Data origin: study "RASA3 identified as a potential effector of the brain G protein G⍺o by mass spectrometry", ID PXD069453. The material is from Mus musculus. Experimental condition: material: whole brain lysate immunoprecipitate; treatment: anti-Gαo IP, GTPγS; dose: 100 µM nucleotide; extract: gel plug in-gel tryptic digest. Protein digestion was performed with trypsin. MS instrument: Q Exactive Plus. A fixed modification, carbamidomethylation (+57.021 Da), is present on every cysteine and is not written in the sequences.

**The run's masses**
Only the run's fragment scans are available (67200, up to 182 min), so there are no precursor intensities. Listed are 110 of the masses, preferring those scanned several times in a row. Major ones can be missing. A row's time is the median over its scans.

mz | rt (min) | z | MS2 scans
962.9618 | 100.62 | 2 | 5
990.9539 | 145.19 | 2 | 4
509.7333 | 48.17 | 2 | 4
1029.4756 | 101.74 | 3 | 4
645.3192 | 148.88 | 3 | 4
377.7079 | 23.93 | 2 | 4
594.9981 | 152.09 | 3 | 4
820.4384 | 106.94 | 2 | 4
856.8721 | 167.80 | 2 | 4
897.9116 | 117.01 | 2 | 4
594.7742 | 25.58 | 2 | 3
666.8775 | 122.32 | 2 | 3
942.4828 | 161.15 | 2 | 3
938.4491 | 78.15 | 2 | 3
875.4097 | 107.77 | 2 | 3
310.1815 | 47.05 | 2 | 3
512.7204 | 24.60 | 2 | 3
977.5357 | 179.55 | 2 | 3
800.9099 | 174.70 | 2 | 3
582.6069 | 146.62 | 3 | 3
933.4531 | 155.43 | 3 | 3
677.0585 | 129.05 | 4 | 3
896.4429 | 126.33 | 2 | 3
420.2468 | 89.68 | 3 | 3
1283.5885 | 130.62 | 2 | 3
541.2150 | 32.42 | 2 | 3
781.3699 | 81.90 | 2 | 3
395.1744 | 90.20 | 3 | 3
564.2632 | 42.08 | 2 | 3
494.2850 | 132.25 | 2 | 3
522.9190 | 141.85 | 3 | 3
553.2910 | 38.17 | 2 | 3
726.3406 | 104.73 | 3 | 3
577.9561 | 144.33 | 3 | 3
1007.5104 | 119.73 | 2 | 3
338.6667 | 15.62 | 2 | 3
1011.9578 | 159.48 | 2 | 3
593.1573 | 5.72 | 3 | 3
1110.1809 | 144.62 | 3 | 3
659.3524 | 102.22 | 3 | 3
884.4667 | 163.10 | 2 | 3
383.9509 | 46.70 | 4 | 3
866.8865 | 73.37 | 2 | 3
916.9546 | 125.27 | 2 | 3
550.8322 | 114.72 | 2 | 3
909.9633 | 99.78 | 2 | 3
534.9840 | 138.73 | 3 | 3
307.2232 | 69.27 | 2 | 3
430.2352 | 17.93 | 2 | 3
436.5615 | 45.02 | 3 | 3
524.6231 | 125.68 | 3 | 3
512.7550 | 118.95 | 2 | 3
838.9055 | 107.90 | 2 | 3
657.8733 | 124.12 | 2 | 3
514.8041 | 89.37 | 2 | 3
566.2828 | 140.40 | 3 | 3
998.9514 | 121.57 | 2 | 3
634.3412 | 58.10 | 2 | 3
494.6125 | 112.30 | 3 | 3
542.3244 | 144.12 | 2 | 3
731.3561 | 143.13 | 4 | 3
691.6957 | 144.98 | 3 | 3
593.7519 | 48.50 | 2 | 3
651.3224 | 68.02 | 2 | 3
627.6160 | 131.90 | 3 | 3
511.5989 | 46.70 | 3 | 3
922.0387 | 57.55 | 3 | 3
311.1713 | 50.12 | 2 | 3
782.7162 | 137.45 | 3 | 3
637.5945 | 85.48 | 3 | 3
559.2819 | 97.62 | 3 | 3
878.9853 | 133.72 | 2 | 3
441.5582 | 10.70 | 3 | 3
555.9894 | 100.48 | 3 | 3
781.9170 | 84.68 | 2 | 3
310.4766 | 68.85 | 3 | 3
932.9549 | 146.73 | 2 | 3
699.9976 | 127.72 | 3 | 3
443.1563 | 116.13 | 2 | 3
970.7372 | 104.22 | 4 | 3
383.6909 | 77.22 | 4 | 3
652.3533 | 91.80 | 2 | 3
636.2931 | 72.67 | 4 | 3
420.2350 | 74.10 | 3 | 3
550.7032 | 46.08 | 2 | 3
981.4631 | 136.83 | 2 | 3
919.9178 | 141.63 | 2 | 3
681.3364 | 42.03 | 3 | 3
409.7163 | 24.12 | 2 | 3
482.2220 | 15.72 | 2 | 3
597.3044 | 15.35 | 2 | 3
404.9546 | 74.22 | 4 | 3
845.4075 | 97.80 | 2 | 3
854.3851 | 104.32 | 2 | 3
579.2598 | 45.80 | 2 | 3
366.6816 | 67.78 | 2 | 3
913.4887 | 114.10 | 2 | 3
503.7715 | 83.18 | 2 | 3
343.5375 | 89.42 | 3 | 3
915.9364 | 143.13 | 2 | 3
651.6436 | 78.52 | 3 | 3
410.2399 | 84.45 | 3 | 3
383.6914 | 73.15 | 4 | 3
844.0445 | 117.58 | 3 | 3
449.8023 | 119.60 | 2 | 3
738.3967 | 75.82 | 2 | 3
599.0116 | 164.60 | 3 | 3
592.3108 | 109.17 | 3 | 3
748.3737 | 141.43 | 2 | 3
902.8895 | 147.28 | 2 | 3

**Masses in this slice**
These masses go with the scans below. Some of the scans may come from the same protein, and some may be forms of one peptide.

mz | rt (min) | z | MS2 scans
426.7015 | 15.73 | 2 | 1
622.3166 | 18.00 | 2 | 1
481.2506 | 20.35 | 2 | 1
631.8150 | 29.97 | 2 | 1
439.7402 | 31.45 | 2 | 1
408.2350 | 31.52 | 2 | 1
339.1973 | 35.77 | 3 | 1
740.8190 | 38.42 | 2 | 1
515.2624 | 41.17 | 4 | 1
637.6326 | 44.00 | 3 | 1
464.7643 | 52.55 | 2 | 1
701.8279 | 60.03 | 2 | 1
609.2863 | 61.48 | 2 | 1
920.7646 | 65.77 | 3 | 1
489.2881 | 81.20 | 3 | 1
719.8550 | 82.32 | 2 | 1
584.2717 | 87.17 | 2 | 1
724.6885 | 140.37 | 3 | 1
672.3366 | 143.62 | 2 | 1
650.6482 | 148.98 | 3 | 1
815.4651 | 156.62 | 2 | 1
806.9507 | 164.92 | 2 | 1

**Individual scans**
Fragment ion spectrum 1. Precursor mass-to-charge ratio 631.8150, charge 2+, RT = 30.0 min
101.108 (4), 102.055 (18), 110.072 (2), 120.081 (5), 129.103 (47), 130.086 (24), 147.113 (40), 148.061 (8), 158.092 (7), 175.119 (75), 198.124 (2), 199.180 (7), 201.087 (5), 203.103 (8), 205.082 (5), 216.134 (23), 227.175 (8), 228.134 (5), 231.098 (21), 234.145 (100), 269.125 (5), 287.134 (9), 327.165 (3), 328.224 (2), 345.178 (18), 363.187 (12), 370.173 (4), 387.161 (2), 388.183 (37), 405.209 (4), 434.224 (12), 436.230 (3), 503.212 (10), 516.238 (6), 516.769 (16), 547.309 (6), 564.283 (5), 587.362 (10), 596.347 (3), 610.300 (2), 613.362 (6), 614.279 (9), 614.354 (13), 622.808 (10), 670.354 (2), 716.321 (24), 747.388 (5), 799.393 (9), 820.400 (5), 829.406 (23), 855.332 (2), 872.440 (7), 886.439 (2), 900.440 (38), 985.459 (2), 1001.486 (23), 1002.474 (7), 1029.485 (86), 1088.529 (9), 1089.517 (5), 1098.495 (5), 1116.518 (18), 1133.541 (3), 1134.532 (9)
Plausible peptides: {"TEERAELAESK": "99%"}
Source protein: a variant or close relative of Isoform 2 of Tropomyosin alpha-3 chain (Tpm3, P21107-2)
Assigned peaks: y1 147.113, y2 234.145, y3 363.187, y4 434.224, y5 547.309, y7 747.388, y9^2 516.769, b2 231.098, b4 516.238, b6 716.321, b7 829.406, b8 900.440, b9 1029.485, b10 1116.518, y1-H2O 129.103, y1-NH3 130.086, y2-H2O 216.134, y3-H2O 345.178, a2 203.103, a9 1001.486, precursor-H2O^2 622.808, internal AE 201.087, imm. K 101.108, imm. E 102.055

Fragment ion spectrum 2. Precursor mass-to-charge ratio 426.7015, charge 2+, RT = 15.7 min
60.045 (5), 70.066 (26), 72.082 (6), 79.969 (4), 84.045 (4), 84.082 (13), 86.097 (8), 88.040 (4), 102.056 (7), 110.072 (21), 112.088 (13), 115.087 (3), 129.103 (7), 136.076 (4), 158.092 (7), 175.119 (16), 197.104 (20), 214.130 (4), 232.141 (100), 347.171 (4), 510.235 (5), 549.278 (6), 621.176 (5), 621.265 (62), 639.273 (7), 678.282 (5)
Plausible peptides: {"GREYDGR": "99%"}
Source protein: Solute carrier family 12 member 5 (Slc12a5, Q91V14)
Assigned peaks: y1 175.119, y2 232.141, y3 347.171, y4 510.235, y5 639.273, b2 214.130, b5 621.265, b6 678.282, y1-NH3 158.092, b2-NH3 197.104, imm. E-H2O 84.045, imm. D 88.040, imm. E 102.056, imm. R-NH3 112.088, imm. Y 136.076

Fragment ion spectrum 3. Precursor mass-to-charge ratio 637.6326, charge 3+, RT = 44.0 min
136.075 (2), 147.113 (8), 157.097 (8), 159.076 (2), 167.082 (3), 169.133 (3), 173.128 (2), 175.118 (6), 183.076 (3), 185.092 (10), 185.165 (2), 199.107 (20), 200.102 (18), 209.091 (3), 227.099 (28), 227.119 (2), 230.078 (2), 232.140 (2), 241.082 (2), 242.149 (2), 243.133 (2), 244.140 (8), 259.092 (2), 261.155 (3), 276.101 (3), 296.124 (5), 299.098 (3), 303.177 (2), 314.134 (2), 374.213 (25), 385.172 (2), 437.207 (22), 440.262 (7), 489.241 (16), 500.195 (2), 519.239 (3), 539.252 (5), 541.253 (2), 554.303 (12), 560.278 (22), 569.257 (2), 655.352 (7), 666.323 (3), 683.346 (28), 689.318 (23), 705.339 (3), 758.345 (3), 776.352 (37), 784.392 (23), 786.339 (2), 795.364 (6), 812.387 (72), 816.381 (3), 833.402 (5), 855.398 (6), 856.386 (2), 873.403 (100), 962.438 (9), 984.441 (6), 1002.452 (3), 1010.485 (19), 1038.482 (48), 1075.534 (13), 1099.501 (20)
Plausible peptides: {"SRPVNEEPEPSEADAAGR": "99%"}
Source protein: a variant or close relative of Cytospin-B (Specc1, Q5SXY1)
Assigned peaks: y1 175.118, y2 232.140, y3 303.177, y4 374.213, y5 489.241, y6 560.278, y7 689.318, y8 776.352, y9 873.403, y9^2 437.207, y10 1002.452, y11 1099.501, b2 244.140, b4 440.262, b5 554.303, b6 683.346, b7 812.387, b9 1038.482, y8-H2O 758.345, y9-H2O 855.398, y9-NH3 856.386, y10-H2O 984.441, y11-H2O^2 541.253, b6-NH3 666.323, b7-NH3 795.364, a6 655.352, a7 784.392, a9 1010.485, internal PS-CO 157.097, internal PS-H2O 167.082, internal PS 185.092, internal AAG 200.102, internal EE-H2O 241.082, internal EE 259.092, internal EPS-H2O 296.124, internal EPS 314.134, internal PSEA 385.172, internal PSEAD 500.195, internal PVNEE 569.257

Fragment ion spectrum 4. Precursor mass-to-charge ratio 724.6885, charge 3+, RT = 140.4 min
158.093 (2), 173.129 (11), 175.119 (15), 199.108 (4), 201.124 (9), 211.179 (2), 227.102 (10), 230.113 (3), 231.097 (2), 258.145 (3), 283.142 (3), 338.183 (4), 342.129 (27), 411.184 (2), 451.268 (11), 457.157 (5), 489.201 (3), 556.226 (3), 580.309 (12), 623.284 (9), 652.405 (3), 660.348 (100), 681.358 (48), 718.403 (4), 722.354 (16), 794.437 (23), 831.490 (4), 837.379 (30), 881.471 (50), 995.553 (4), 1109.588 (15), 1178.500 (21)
Plausible peptides: {"KEYAMVDPEDISITELYR": "99%"}
Source protein: Dedicator of cytokinesis protein 4 (Dock4, P59764)
Assigned peaks: y1 175.119, y2 338.183, y3 451.268, y4 580.309, y5 681.358, y6 794.437, y7 881.471, y9 1109.588, b2 258.145, b5 623.284, b6 722.354, b7 837.379, b10 1178.500, y1-NH3 158.093, internal IS-CO 173.129, internal PE-CO 199.108, internal IS 201.124, internal PE 227.102, internal TE 231.097, internal DPE 342.129, internal DPED 457.157

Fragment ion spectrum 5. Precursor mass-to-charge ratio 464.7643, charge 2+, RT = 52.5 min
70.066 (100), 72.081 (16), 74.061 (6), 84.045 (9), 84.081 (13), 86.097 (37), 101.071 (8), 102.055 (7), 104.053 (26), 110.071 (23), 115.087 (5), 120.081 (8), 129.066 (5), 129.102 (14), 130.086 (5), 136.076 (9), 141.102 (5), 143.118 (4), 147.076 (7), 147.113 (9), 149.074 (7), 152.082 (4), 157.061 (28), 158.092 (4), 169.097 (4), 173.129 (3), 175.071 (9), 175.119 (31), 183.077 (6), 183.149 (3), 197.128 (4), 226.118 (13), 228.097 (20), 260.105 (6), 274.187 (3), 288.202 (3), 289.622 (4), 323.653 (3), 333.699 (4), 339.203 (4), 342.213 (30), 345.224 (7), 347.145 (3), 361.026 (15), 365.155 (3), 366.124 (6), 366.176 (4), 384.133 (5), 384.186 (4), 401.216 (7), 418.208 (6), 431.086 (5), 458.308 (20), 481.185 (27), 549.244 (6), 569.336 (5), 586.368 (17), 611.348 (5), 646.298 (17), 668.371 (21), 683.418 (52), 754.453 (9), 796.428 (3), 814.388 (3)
Plausible peptides: {"SSAPQLAVR": "99%"}
Source protein: Proline rich 36 (Prr36, E9PV26)
Assigned peaks: y1 175.119, y2 274.187, y3 345.224, y4 458.308, y5 586.368, y6 683.418, y6^2 342.213, y7 754.453, b2 175.071, y1-NH3 158.092, y5-NH3 569.336, y6-NH3^2 333.699, b2-H2O 157.061, b3-H2O 228.097, a2 147.076, internal AP-CO 141.102, internal AP 169.097, internal PQ 226.118, internal PQL 339.203, internal SAPQ 384.186, imm. P 70.066, imm. V 72.081, imm. Q-NH3 84.045, imm. L/I 86.097, imm. Q 101.071

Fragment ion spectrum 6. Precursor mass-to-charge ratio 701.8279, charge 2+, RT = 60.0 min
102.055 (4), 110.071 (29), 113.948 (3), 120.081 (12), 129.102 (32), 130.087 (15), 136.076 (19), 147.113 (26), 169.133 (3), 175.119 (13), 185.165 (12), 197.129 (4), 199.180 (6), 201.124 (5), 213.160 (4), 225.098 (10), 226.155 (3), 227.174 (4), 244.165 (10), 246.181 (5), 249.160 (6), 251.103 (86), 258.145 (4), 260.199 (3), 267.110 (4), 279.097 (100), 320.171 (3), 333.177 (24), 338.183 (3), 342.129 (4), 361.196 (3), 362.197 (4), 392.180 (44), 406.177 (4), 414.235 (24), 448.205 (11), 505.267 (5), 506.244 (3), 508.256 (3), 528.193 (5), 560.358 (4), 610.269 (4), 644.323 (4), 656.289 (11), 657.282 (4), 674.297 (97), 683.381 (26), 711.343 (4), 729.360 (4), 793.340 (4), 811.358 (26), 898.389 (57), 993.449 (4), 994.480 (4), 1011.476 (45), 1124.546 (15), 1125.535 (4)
Plausible peptides: {"DYILSHPEDGEK": "99%"}
Source protein: Dedicator of cytokinesis protein 4 (Dock4, P59764)
Assigned peaks: y1 147.113, y3 333.177, y4 448.205, y6 674.297, y7 811.358, y7^2 406.177, y8 898.389, y9 1011.476, y9^2 506.244, y10 1124.546, y11^2 644.323, b2 279.097, b3 392.180, b4 505.267, b6 729.360, y1-H2O 129.102, y1-NH3 130.087, y2-H2O 258.145, y6-H2O 656.289, y6-NH3 657.282, y7-H2O 793.340, y9-H2O 993.449, b6-H2O 711.343, a2 251.103, internal IL-CO 199.180, internal LS 201.124, internal SH 225.098, internal IL 227.174, internal LSH-H2O 320.171, internal LSH 338.183, internal PED 342.129, internal PEDGE 528.193, imm. E 102.055, imm. H 110.071, imm. Y 136.076

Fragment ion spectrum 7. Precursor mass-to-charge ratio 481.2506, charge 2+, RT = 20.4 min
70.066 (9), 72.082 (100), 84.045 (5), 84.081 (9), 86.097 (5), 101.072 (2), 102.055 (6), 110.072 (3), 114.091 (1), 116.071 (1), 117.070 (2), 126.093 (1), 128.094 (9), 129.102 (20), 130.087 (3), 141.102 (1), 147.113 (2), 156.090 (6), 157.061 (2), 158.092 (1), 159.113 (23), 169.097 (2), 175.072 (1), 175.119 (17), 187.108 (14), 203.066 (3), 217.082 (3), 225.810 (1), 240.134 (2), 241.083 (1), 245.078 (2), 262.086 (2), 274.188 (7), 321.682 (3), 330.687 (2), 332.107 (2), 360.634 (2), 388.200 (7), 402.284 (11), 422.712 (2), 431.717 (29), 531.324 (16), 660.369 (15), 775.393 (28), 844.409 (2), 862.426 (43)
Plausible peptides: {"VSDEEKVR": "99%"}
Source protein: F-actin-capping protein subunit alpha-1 (Capza1, P47753)
Assigned peaks: y1 175.119, y2 274.188, y3 402.284, y4 531.324, y5 660.369, y5^2 330.687, y6 775.393, y6^2 388.200, y7 862.426, y7^2 431.717, b2 187.108, y1-NH3 158.092, y5-H2O^2 321.682, y7-H2O 844.409, y7-H2O^2 422.712, b2-H2O 169.097, a2 159.113, internal SD-CO 175.072, internal SD 203.066, internal DE-CO 217.082, internal DE 245.078, internal SDE 332.107, imm. V 72.082, imm. E-H2O 84.045, imm. K-NH3 84.081, imm. E 102.055

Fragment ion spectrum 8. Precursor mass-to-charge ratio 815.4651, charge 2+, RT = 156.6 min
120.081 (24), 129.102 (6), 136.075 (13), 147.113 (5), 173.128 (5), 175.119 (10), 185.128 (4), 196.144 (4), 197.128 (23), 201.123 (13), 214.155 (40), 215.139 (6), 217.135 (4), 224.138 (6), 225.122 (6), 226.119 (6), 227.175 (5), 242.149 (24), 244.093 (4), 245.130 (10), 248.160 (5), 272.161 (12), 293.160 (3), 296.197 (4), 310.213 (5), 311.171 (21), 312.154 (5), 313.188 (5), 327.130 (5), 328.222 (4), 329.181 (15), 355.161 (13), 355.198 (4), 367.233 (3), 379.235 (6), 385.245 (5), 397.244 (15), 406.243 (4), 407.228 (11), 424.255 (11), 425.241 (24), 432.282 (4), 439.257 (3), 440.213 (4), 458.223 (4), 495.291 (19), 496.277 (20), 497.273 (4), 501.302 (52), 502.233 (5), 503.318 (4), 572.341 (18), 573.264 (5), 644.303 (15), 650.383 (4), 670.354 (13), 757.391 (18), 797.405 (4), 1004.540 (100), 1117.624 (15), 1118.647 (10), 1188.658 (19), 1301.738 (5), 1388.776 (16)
Plausible peptides: {"QLSIALPQEFAALTK": "99%"}
Source protein: Liprin-alpha-3 (Ppfia3, P60469)
Assigned peaks: y1 147.113, y2 248.160, y4 432.282, y5 503.318, y6 650.383, y9 1004.540, y10 1117.624, y11 1188.658, y12 1301.738, y13 1388.776, b2 242.149, b3 329.181, y1-H2O 129.102, b2-H2O 224.138, b2-NH3 225.122, b3-H2O 311.171, b3-NH3 312.154, b4-H2O 424.255, b4-NH3 425.241, b5-H2O 495.291, b5-NH3 496.277, a2 214.155, internal LS-CO 173.128, internal IA 185.128, internal LT-H2O 197.128, internal LS 201.123, internal LT 215.139, internal PQ 226.119, internal SIA 272.161, internal PQE 355.161, internal LSIA 385.245, internal PQEFA 573.264, internal PQEFAA 644.303, imm. F 120.081

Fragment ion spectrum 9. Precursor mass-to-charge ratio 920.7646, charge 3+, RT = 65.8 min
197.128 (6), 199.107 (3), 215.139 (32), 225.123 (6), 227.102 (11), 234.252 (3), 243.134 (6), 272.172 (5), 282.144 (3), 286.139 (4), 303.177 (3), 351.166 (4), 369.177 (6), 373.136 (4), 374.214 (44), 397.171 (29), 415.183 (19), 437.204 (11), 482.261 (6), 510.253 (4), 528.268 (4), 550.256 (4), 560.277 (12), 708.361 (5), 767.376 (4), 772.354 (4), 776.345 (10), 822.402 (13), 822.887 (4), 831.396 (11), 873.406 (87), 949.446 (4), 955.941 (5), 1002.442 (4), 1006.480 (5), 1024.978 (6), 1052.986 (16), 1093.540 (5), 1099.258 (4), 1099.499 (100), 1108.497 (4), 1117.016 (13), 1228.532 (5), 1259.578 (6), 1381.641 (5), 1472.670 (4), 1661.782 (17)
Relative to scan 3, the neutral mass is about 849.40 Da heavier. Shared peaks include that scan's y3, y4, y6, y8, y9, y9^2, y10 and y11. Shifted by that mass: that scan's b2 to 1093.540 (b10 here), b7 to 1661.782 (b15 here).
Plausible peptides: {"ELGDIQGHSRPVNEEPEPSEADAAGR": "99%"}
Source protein: a variant or close relative of Cytospin-B (Specc1, Q5SXY1)
Assigned peaks: y3 303.177, y4 374.214, y6 560.277, y8 776.345, y9 873.406, y9^2 437.204, y10 1002.442, y11 1099.499, y11^2 550.256, y12 1228.532, y18^2 955.941, y20^2 1052.986, y21^2 1117.016, y24^2 1259.578, b2 243.134, b4 415.183, b5 528.268, b10 1093.540, b15 1661.782, b15^2 831.396, y21-NH3^2 1108.497, b2-H2O 225.123, b3-H2O 282.144, b4-H2O 397.171, b5-H2O 510.253, b15-H2O^2 822.402, b15-NH3^2 822.887, a2 215.139, internal PV 197.128, internal EP-CO 199.107, internal EP 227.102, internal LGD 286.139, internal NEE 373.136

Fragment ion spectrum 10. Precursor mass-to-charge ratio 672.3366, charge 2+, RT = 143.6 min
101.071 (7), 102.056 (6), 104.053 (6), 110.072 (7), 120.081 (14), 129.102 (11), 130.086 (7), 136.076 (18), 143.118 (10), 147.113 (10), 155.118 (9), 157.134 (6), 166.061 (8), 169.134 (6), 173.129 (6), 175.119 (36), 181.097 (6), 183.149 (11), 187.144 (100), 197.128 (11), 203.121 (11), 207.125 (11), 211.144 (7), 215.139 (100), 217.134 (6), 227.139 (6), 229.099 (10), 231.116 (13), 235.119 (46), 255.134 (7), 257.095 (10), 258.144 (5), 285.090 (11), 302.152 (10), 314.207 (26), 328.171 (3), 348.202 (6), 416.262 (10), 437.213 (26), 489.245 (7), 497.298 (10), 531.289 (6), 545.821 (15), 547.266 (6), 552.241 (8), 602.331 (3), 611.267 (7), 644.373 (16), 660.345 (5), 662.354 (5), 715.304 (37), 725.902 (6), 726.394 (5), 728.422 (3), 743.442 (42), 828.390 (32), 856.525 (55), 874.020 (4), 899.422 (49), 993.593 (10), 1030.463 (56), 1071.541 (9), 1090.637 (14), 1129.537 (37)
Plausible peptides: {"TLVMAIYDFDR": "99%"}
Source protein: Synaptotagmin-2 (Syt2, P46097)
Assigned peaks: y1 175.119, y3 437.213, y4 552.241, y5 715.304, y6 828.390, y7 899.422, y8 1030.463, y9 1129.537, b2 215.139, b3 314.207, b2-H2O 197.128, a2 187.144, internal VM-CO 203.121, internal VM 231.116, internal VMA 302.152, imm. M 104.053, imm. F 120.081, imm. Y 136.076

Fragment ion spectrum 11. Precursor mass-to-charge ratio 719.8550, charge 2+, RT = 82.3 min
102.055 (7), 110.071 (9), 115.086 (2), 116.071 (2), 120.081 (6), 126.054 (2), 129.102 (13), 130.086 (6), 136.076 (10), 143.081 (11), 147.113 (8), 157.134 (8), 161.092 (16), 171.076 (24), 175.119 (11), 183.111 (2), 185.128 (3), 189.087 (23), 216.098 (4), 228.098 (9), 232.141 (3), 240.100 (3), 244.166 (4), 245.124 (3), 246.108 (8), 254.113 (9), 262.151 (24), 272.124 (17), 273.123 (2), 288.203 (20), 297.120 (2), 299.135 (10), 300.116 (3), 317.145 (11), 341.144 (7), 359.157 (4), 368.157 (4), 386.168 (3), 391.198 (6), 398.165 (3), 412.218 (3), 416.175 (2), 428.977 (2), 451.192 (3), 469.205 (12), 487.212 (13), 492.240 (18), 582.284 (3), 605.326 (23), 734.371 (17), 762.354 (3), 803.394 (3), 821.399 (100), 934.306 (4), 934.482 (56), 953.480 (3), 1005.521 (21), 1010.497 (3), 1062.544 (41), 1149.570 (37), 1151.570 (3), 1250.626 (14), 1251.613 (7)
Plausible peptides: {"TSTSGAISELTESR": "99%"}
Source protein: Cytospin-B (Specc1, Q5SXY1)
Assigned peaks: y1 175.119, y2 262.151, y4 492.240, y5 605.326, y6 734.371, y7 821.399, y8 934.482, y9 1005.521, y10 1062.544, y11 1149.570, y12 1250.626, b2 189.087, y2-NH3 245.124, y7-H2O 803.394, b2-H2O 171.076, b3-H2O 272.124, b4-H2O 359.157, b5-H2O 416.175, b6-H2O 487.212, a2 161.092, internal AI-CO 157.134, internal AI 185.128, internal SGA 216.098, internal TSG-H2O 228.098, internal TSG 246.108, internal TSGA 317.145, imm. E 102.055

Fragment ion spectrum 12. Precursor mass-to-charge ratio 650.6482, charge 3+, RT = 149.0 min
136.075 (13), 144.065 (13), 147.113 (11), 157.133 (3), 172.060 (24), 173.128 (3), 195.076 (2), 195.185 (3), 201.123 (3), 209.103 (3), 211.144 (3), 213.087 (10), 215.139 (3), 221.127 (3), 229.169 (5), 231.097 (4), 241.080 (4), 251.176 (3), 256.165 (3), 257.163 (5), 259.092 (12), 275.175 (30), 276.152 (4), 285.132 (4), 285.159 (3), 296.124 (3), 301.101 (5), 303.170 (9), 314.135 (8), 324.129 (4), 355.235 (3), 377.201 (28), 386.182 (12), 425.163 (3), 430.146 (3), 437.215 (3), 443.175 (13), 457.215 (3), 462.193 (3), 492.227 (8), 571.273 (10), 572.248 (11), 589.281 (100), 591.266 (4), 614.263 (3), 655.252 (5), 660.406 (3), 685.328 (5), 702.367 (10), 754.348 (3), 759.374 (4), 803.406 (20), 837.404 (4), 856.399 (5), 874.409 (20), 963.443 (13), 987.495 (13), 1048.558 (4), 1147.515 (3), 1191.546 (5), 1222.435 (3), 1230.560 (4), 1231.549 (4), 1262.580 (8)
Plausible peptides: no peptide assigned

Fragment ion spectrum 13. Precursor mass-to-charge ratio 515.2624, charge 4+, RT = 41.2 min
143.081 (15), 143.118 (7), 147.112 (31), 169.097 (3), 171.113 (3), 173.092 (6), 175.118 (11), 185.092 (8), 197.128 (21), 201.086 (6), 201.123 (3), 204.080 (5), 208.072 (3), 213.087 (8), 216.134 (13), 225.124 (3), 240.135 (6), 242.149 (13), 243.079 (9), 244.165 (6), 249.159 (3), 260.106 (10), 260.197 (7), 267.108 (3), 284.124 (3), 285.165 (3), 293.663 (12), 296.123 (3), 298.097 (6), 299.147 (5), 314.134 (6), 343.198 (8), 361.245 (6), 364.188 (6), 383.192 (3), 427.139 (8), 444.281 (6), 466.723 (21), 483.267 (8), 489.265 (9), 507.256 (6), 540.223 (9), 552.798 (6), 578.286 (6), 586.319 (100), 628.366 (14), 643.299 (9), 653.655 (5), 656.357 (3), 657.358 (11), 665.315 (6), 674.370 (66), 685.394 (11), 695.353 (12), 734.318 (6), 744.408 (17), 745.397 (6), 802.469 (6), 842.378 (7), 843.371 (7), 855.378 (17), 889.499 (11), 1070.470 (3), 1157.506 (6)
Plausible peptides: {"VCAGRPTPDSQSKPSETLK": "99%"}
Source protein: Synaptojanin-1 (Synj1, Q8CHC4)
Assigned peaks: y1 147.112, y2 260.197, y3 361.245, y6 674.370, y7 802.469, y8 889.499, y10^2 552.798, y18^3 653.655, b2 260.106, y6-H2O 656.357, internal AGR 285.165, internal TPD-H2O 296.123, internal TPD 314.134

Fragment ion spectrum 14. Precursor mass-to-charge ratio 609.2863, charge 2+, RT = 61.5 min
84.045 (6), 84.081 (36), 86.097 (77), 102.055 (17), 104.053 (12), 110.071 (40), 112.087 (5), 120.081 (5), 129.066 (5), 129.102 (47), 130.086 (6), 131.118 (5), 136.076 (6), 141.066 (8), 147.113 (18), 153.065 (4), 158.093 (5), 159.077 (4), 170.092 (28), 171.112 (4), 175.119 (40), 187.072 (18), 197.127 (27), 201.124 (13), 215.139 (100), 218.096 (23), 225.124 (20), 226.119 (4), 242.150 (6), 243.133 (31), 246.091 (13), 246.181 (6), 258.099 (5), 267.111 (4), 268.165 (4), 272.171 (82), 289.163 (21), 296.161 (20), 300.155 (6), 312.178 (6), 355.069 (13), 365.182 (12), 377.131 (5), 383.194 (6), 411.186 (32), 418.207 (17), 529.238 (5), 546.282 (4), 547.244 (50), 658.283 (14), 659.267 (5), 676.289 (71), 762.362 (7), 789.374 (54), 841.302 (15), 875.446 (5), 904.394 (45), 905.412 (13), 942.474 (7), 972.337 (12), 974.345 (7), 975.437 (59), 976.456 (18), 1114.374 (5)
Plausible peptides: {"ELADLEEENR": "99%"}
Source protein: Cytospin-B (Specc1, Q5SXY1)
Assigned peaks: y1 175.119, y2 289.163, y3 418.207, y4 547.244, y5 676.289, y6 789.374, y7 904.394, y8 975.437, b2 243.133, y1-NH3 158.093, y4-H2O 529.238, y5-H2O 658.283, y5-NH3 659.267, b2-H2O 225.124, b3-H2O 296.161, b4-H2O 411.186, a1 102.055, a2 215.139, internal AD-CO 159.077, internal AD 187.072, internal LAD 300.155, imm. E-H2O 84.045, imm. L/I 86.097, imm. R-NH3 112.087

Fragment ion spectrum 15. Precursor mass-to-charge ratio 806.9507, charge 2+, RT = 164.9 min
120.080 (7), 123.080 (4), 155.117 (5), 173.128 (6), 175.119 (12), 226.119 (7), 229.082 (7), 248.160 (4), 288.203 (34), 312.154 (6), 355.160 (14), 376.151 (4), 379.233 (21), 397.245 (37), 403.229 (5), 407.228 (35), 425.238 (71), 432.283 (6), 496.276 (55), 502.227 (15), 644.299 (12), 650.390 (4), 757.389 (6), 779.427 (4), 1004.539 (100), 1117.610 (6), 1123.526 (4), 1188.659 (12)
Compared with scan 8, the neutral mass is about 17.03 Da lighter. The peaks in common include that scan's y2, y4, y6, y9 and y11. Shifted by that mass: scan 8's b3 to 312.154.
Plausible peptides: {"(-17.03)-QLSIALPQEFAALTK": "99%"}
Source protein: Liprin-alpha-3 (Ppfia3, P60469)
Assigned peaks: y2 248.160, y4 432.283, y6 650.390, y7 779.427, y9 1004.539, y11 1188.659, b3 312.154, b4 425.238, b5 496.276, b4-H2O 407.228, a4 397.245, internal PQ 226.119, internal PQE 355.160, internal PQEF 502.227, internal PQEFAA 644.299, imm. F 120.080

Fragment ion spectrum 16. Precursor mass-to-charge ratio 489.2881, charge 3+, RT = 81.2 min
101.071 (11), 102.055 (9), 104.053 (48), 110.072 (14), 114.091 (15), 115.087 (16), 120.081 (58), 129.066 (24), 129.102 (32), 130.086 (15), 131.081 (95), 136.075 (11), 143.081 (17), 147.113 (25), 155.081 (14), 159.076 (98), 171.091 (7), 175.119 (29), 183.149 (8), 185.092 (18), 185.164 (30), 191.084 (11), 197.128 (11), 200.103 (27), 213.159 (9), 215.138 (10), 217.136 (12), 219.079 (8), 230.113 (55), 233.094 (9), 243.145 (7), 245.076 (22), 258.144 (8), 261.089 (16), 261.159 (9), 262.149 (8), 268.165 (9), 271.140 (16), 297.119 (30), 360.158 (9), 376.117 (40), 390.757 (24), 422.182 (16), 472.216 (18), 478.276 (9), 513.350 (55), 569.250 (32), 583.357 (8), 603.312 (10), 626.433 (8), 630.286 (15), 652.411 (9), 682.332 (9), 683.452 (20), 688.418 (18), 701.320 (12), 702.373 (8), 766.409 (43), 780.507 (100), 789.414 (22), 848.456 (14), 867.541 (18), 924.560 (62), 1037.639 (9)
Plausible peptides: {"SAAAGALGSPGLPLRK": "99%"}
Source protein: Liprin-alpha-3 (Ppfia3, P60469)
Assigned peaks: y1 147.113, y4 513.350, y5 626.433, y6 683.452, y7 780.507, y7^2 390.757, y8 867.541, y9 924.560, y10 1037.639, y12^2 583.357, b2 159.076, b3 230.113, y1-H2O 129.102, y1-NH3 130.086, a2 131.081, internal AG-CO 101.071, internal AA-CO 115.087, internal AG 129.066, internal AA 143.081, internal PG 155.081, internal SP 185.092, internal AAG 200.103, internal LGS 258.144, internal PGL 268.165, internal AAAG 271.140

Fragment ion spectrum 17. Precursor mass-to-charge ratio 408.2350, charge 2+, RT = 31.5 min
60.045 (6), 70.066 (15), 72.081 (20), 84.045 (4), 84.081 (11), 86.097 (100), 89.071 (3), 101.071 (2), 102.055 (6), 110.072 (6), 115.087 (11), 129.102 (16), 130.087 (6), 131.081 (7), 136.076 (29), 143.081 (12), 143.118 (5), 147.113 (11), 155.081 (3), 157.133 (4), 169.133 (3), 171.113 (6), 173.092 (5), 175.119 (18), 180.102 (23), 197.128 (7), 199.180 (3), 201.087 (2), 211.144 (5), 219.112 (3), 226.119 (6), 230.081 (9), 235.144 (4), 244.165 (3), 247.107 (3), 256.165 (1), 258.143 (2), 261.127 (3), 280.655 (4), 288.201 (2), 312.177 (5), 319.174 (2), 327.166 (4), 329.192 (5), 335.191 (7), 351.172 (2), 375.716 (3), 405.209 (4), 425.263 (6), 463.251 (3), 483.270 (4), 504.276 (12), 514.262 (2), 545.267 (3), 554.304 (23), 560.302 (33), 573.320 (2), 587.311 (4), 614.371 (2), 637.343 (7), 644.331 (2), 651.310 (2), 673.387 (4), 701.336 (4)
Plausible peptides: {"AALPQTSK": "99%"}
Source protein: Proline rich 36 (Prr36, E9PV26)
Assigned peaks: y1 147.113, y3 335.191, y4 463.251, y5 560.302, y5^2 280.655, y6 673.387, b2 143.081, b3 256.165, y1-H2O 129.102, y1-NH3 130.087, a2 115.087, internal PQT 327.166, imm. S 60.045, imm. P 70.066, imm. Q-NH3 84.045, imm. K-NH3 84.081, imm. L/I 86.097, imm. Q 101.071

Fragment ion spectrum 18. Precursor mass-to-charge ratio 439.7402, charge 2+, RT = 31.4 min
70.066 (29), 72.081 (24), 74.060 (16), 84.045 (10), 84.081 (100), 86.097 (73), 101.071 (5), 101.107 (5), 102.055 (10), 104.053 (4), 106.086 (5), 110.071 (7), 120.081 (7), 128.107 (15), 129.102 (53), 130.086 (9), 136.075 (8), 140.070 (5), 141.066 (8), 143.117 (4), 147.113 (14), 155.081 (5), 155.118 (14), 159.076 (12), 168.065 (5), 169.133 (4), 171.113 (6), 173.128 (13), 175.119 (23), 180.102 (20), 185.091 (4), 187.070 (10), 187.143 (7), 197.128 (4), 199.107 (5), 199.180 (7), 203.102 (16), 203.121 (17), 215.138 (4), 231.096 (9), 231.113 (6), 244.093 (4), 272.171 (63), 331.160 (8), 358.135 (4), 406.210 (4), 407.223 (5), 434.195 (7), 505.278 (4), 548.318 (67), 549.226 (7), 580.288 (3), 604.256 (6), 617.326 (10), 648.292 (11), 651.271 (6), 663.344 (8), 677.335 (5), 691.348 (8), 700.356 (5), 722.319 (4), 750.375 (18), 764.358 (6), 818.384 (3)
Plausible peptides: {"KSDPYLR": "95%"}
Source protein: Cytospin-B (Specc1, Q5SXY1)
Assigned peaks: y1 175.119, y4 548.318, y5 663.344, y6 750.375, b3 331.160, b2-NH3 199.107, a1 101.107, imm. P 70.066, imm. K-NH3 84.081, imm. L/I 86.097, imm. Y 136.075

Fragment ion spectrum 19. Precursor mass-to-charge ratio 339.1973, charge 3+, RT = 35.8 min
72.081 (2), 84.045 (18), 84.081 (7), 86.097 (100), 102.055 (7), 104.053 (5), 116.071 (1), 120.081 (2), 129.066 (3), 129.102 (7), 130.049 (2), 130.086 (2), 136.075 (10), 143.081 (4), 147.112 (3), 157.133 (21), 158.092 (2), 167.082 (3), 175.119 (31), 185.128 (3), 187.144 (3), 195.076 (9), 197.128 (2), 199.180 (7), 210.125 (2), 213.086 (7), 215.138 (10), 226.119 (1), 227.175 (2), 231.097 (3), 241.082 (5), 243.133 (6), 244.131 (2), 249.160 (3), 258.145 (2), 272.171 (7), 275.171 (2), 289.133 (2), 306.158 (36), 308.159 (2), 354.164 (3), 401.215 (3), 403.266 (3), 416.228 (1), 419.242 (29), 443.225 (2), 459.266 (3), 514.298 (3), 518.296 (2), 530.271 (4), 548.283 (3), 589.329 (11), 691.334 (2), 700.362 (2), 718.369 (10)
Plausible peptides: {"ALLEADKQK": "99%"}
Source protein: Cytospin-B (Specc1, Q5SXY1)
Assigned peaks: y1 147.112, y2 275.171, y3 403.266, y4 518.296, y5 589.329, y6 718.369, y7^2 416.228, b2 185.128, y1-H2O 129.102, y1-NH3 130.086, y2-NH3 258.145, y6-H2O 700.362, a2 157.133, internal ADKQ 443.225, imm. E-H2O 84.045, imm. K-NH3 84.081, imm. L/I 86.097, imm. E 102.055

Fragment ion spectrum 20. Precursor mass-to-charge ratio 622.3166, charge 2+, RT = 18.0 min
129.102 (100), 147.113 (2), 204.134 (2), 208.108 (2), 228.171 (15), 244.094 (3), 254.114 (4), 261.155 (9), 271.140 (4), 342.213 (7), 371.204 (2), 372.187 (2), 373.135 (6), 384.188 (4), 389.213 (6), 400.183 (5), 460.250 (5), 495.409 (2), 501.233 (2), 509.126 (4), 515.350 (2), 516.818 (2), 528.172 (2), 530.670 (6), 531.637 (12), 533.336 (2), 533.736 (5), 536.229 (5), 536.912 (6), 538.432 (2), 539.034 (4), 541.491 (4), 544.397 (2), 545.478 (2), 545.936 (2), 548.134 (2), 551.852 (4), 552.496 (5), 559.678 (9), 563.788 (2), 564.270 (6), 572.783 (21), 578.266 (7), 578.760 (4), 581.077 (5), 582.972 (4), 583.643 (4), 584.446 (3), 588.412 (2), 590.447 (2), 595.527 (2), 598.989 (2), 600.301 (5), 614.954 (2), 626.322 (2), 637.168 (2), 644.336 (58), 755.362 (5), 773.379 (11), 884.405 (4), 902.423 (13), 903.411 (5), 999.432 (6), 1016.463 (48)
Plausible peptides: {"VKNEEPSAQGGK": "99%"}
Source protein: Cytospin-B (Specc1, Q5SXY1)
Assigned peaks: y1 147.113, y2 204.134, y3 261.155, y4 389.213, y5 460.250, y7 644.336, y8 773.379, y9 902.423, y10 1016.463, y11^2 572.783, b2 228.171, b3 342.213, b5 600.301, y1-H2O 129.102, y4-H2O 371.204, y4-NH3 372.187, y7-H2O 626.322, y8-H2O 755.362, y9-H2O 884.405, y10-NH3 999.432, y11-NH3^2 564.270, internal NE 244.094, internal NEE 373.135, internal PSAQ 384.188, internal KNEE 501.233

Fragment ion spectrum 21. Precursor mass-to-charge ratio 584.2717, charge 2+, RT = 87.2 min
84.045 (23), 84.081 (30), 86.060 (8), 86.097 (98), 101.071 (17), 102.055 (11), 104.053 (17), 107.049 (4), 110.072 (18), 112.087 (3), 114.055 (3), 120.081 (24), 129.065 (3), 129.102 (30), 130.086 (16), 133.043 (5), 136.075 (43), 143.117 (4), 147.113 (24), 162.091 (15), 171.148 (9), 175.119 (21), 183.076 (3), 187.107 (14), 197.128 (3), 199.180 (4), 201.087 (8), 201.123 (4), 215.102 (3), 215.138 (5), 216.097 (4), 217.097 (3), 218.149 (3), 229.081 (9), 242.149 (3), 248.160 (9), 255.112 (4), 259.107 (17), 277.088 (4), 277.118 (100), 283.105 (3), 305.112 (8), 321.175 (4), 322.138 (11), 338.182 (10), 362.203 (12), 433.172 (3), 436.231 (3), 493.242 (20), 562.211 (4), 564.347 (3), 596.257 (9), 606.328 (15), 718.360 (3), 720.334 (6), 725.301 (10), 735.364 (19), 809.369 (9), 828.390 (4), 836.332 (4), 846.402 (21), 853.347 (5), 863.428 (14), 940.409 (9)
Plausible peptides: {"(+42.01)-DFQELMNTK": "80%", "something unlisted": "20%"}
Source protein: Keratin, type II cytoskeletal 1 (Krt1, P04104) (or a close relative), a common contaminant, if the peptide is right
Assigned peaks: y1 147.113, y2 248.160, y3 362.203, y4 493.242, y5 606.328, y6 735.364, y7 863.428, b2 305.112, b3 433.172, b4 562.211, y1-H2O 129.102, y1-NH3 130.086, y7-NH3 846.402, a2 277.118, internal NT 216.097, imm. E-H2O 84.045, imm. K-NH3 84.081, imm. L/I 86.097, imm. Q 101.071, imm. E 102.055, imm. M 104.053, imm. F 120.081

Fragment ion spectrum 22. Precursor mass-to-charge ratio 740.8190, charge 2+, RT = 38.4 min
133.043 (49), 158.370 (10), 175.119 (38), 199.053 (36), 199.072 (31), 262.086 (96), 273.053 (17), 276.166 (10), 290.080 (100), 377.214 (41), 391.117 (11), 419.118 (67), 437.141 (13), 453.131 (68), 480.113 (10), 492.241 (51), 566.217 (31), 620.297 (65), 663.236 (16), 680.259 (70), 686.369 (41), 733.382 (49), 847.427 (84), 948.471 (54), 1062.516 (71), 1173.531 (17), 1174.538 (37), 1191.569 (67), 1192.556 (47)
Plausible peptides: {"CEENTNLQDTTR": "99%"}
Source protein: Dedicator of cytokinesis protein 4 (Dock4, P59764)
Assigned peaks: y1 175.119, y2 276.166, y3 377.214, y4 492.241, y5 620.297, y6 733.382, y7 847.427, y8 948.471, y9 1062.516, b2 290.080, b3 419.118, y10-NH3 1174.538, a1 133.043, a2 262.086

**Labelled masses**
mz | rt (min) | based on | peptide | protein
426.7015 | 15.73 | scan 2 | GREYDGR | Slc12a5
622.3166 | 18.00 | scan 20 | VKNEEPSAQGGK | Specc1
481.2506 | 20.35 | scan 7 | VSDEEKVR | Capza1
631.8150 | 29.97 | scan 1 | TEERAELAESK | a variant or close relative of Tpm3
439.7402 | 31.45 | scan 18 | KSDPYLR | Specc1
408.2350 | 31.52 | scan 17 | AALPQTSK | Prr36
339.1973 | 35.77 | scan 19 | ALLEADKQK | Specc1
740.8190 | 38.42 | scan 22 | CEENTNLQDTTR | Dock4
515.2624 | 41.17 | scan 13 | VCAGRPTPDSQSKPSETLK | Synj1
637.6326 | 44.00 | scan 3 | SRPVNEEPEPSEADAAGR | a variant or close relative of Specc1
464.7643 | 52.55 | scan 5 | SSAPQLAVR | Prr36
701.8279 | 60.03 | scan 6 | DYILSHPEDGEK | Dock4
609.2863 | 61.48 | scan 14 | ELADLEEENR | Specc1
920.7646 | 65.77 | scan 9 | ELGDIQGHSRPVNEEPEPSEADAAGR | a variant or close relative of Specc1
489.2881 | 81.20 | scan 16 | SAAAGALGSPGLPLRK | Ppfia3
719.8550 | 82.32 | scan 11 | TSTSGAISELTESR | Specc1
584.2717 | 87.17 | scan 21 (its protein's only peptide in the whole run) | (+42.01)-DFQELMNTK (uncertain) | Krt1 (or a close relative), a contaminant, if the peptide is right (rests on one peptide)
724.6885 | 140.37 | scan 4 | KEYAMVDPEDISITELYR | Dock4
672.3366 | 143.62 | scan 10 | TLVMAIYDFDR | Syt2
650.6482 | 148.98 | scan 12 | unassigned | -
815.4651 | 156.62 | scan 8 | QLSIALPQEFAALTK | Ppfia3
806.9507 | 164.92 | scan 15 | (-17.03)-QLSIALPQEFAALTK | Ppfia3

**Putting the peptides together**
- Scans 3, 9, 11, 14, 18, 19 and 20: 7 peptides of Cytospin-B (Specc1, Q5SXY1) or of its close relatives.
- Scans 4, 6 and 22: 3 peptides of Dedicator of cytokinesis protein 4 (Dock4, P59764). These scans cover residues 165-182, 530-541 and 1537-1548 of its 1978 residues.
- Scans 5 and 17: 2 peptides of Proline rich 36 (Prr36, E9PV26). These scans cover residues 68-75 and 915-923 of its 1098 residues.
- Scans 8, 15 and 16: 2 peptides of Liprin-alpha-3 (Ppfia3, P60469). These scans cover residues 73-87 and 1156-1171 of its 1194 residues.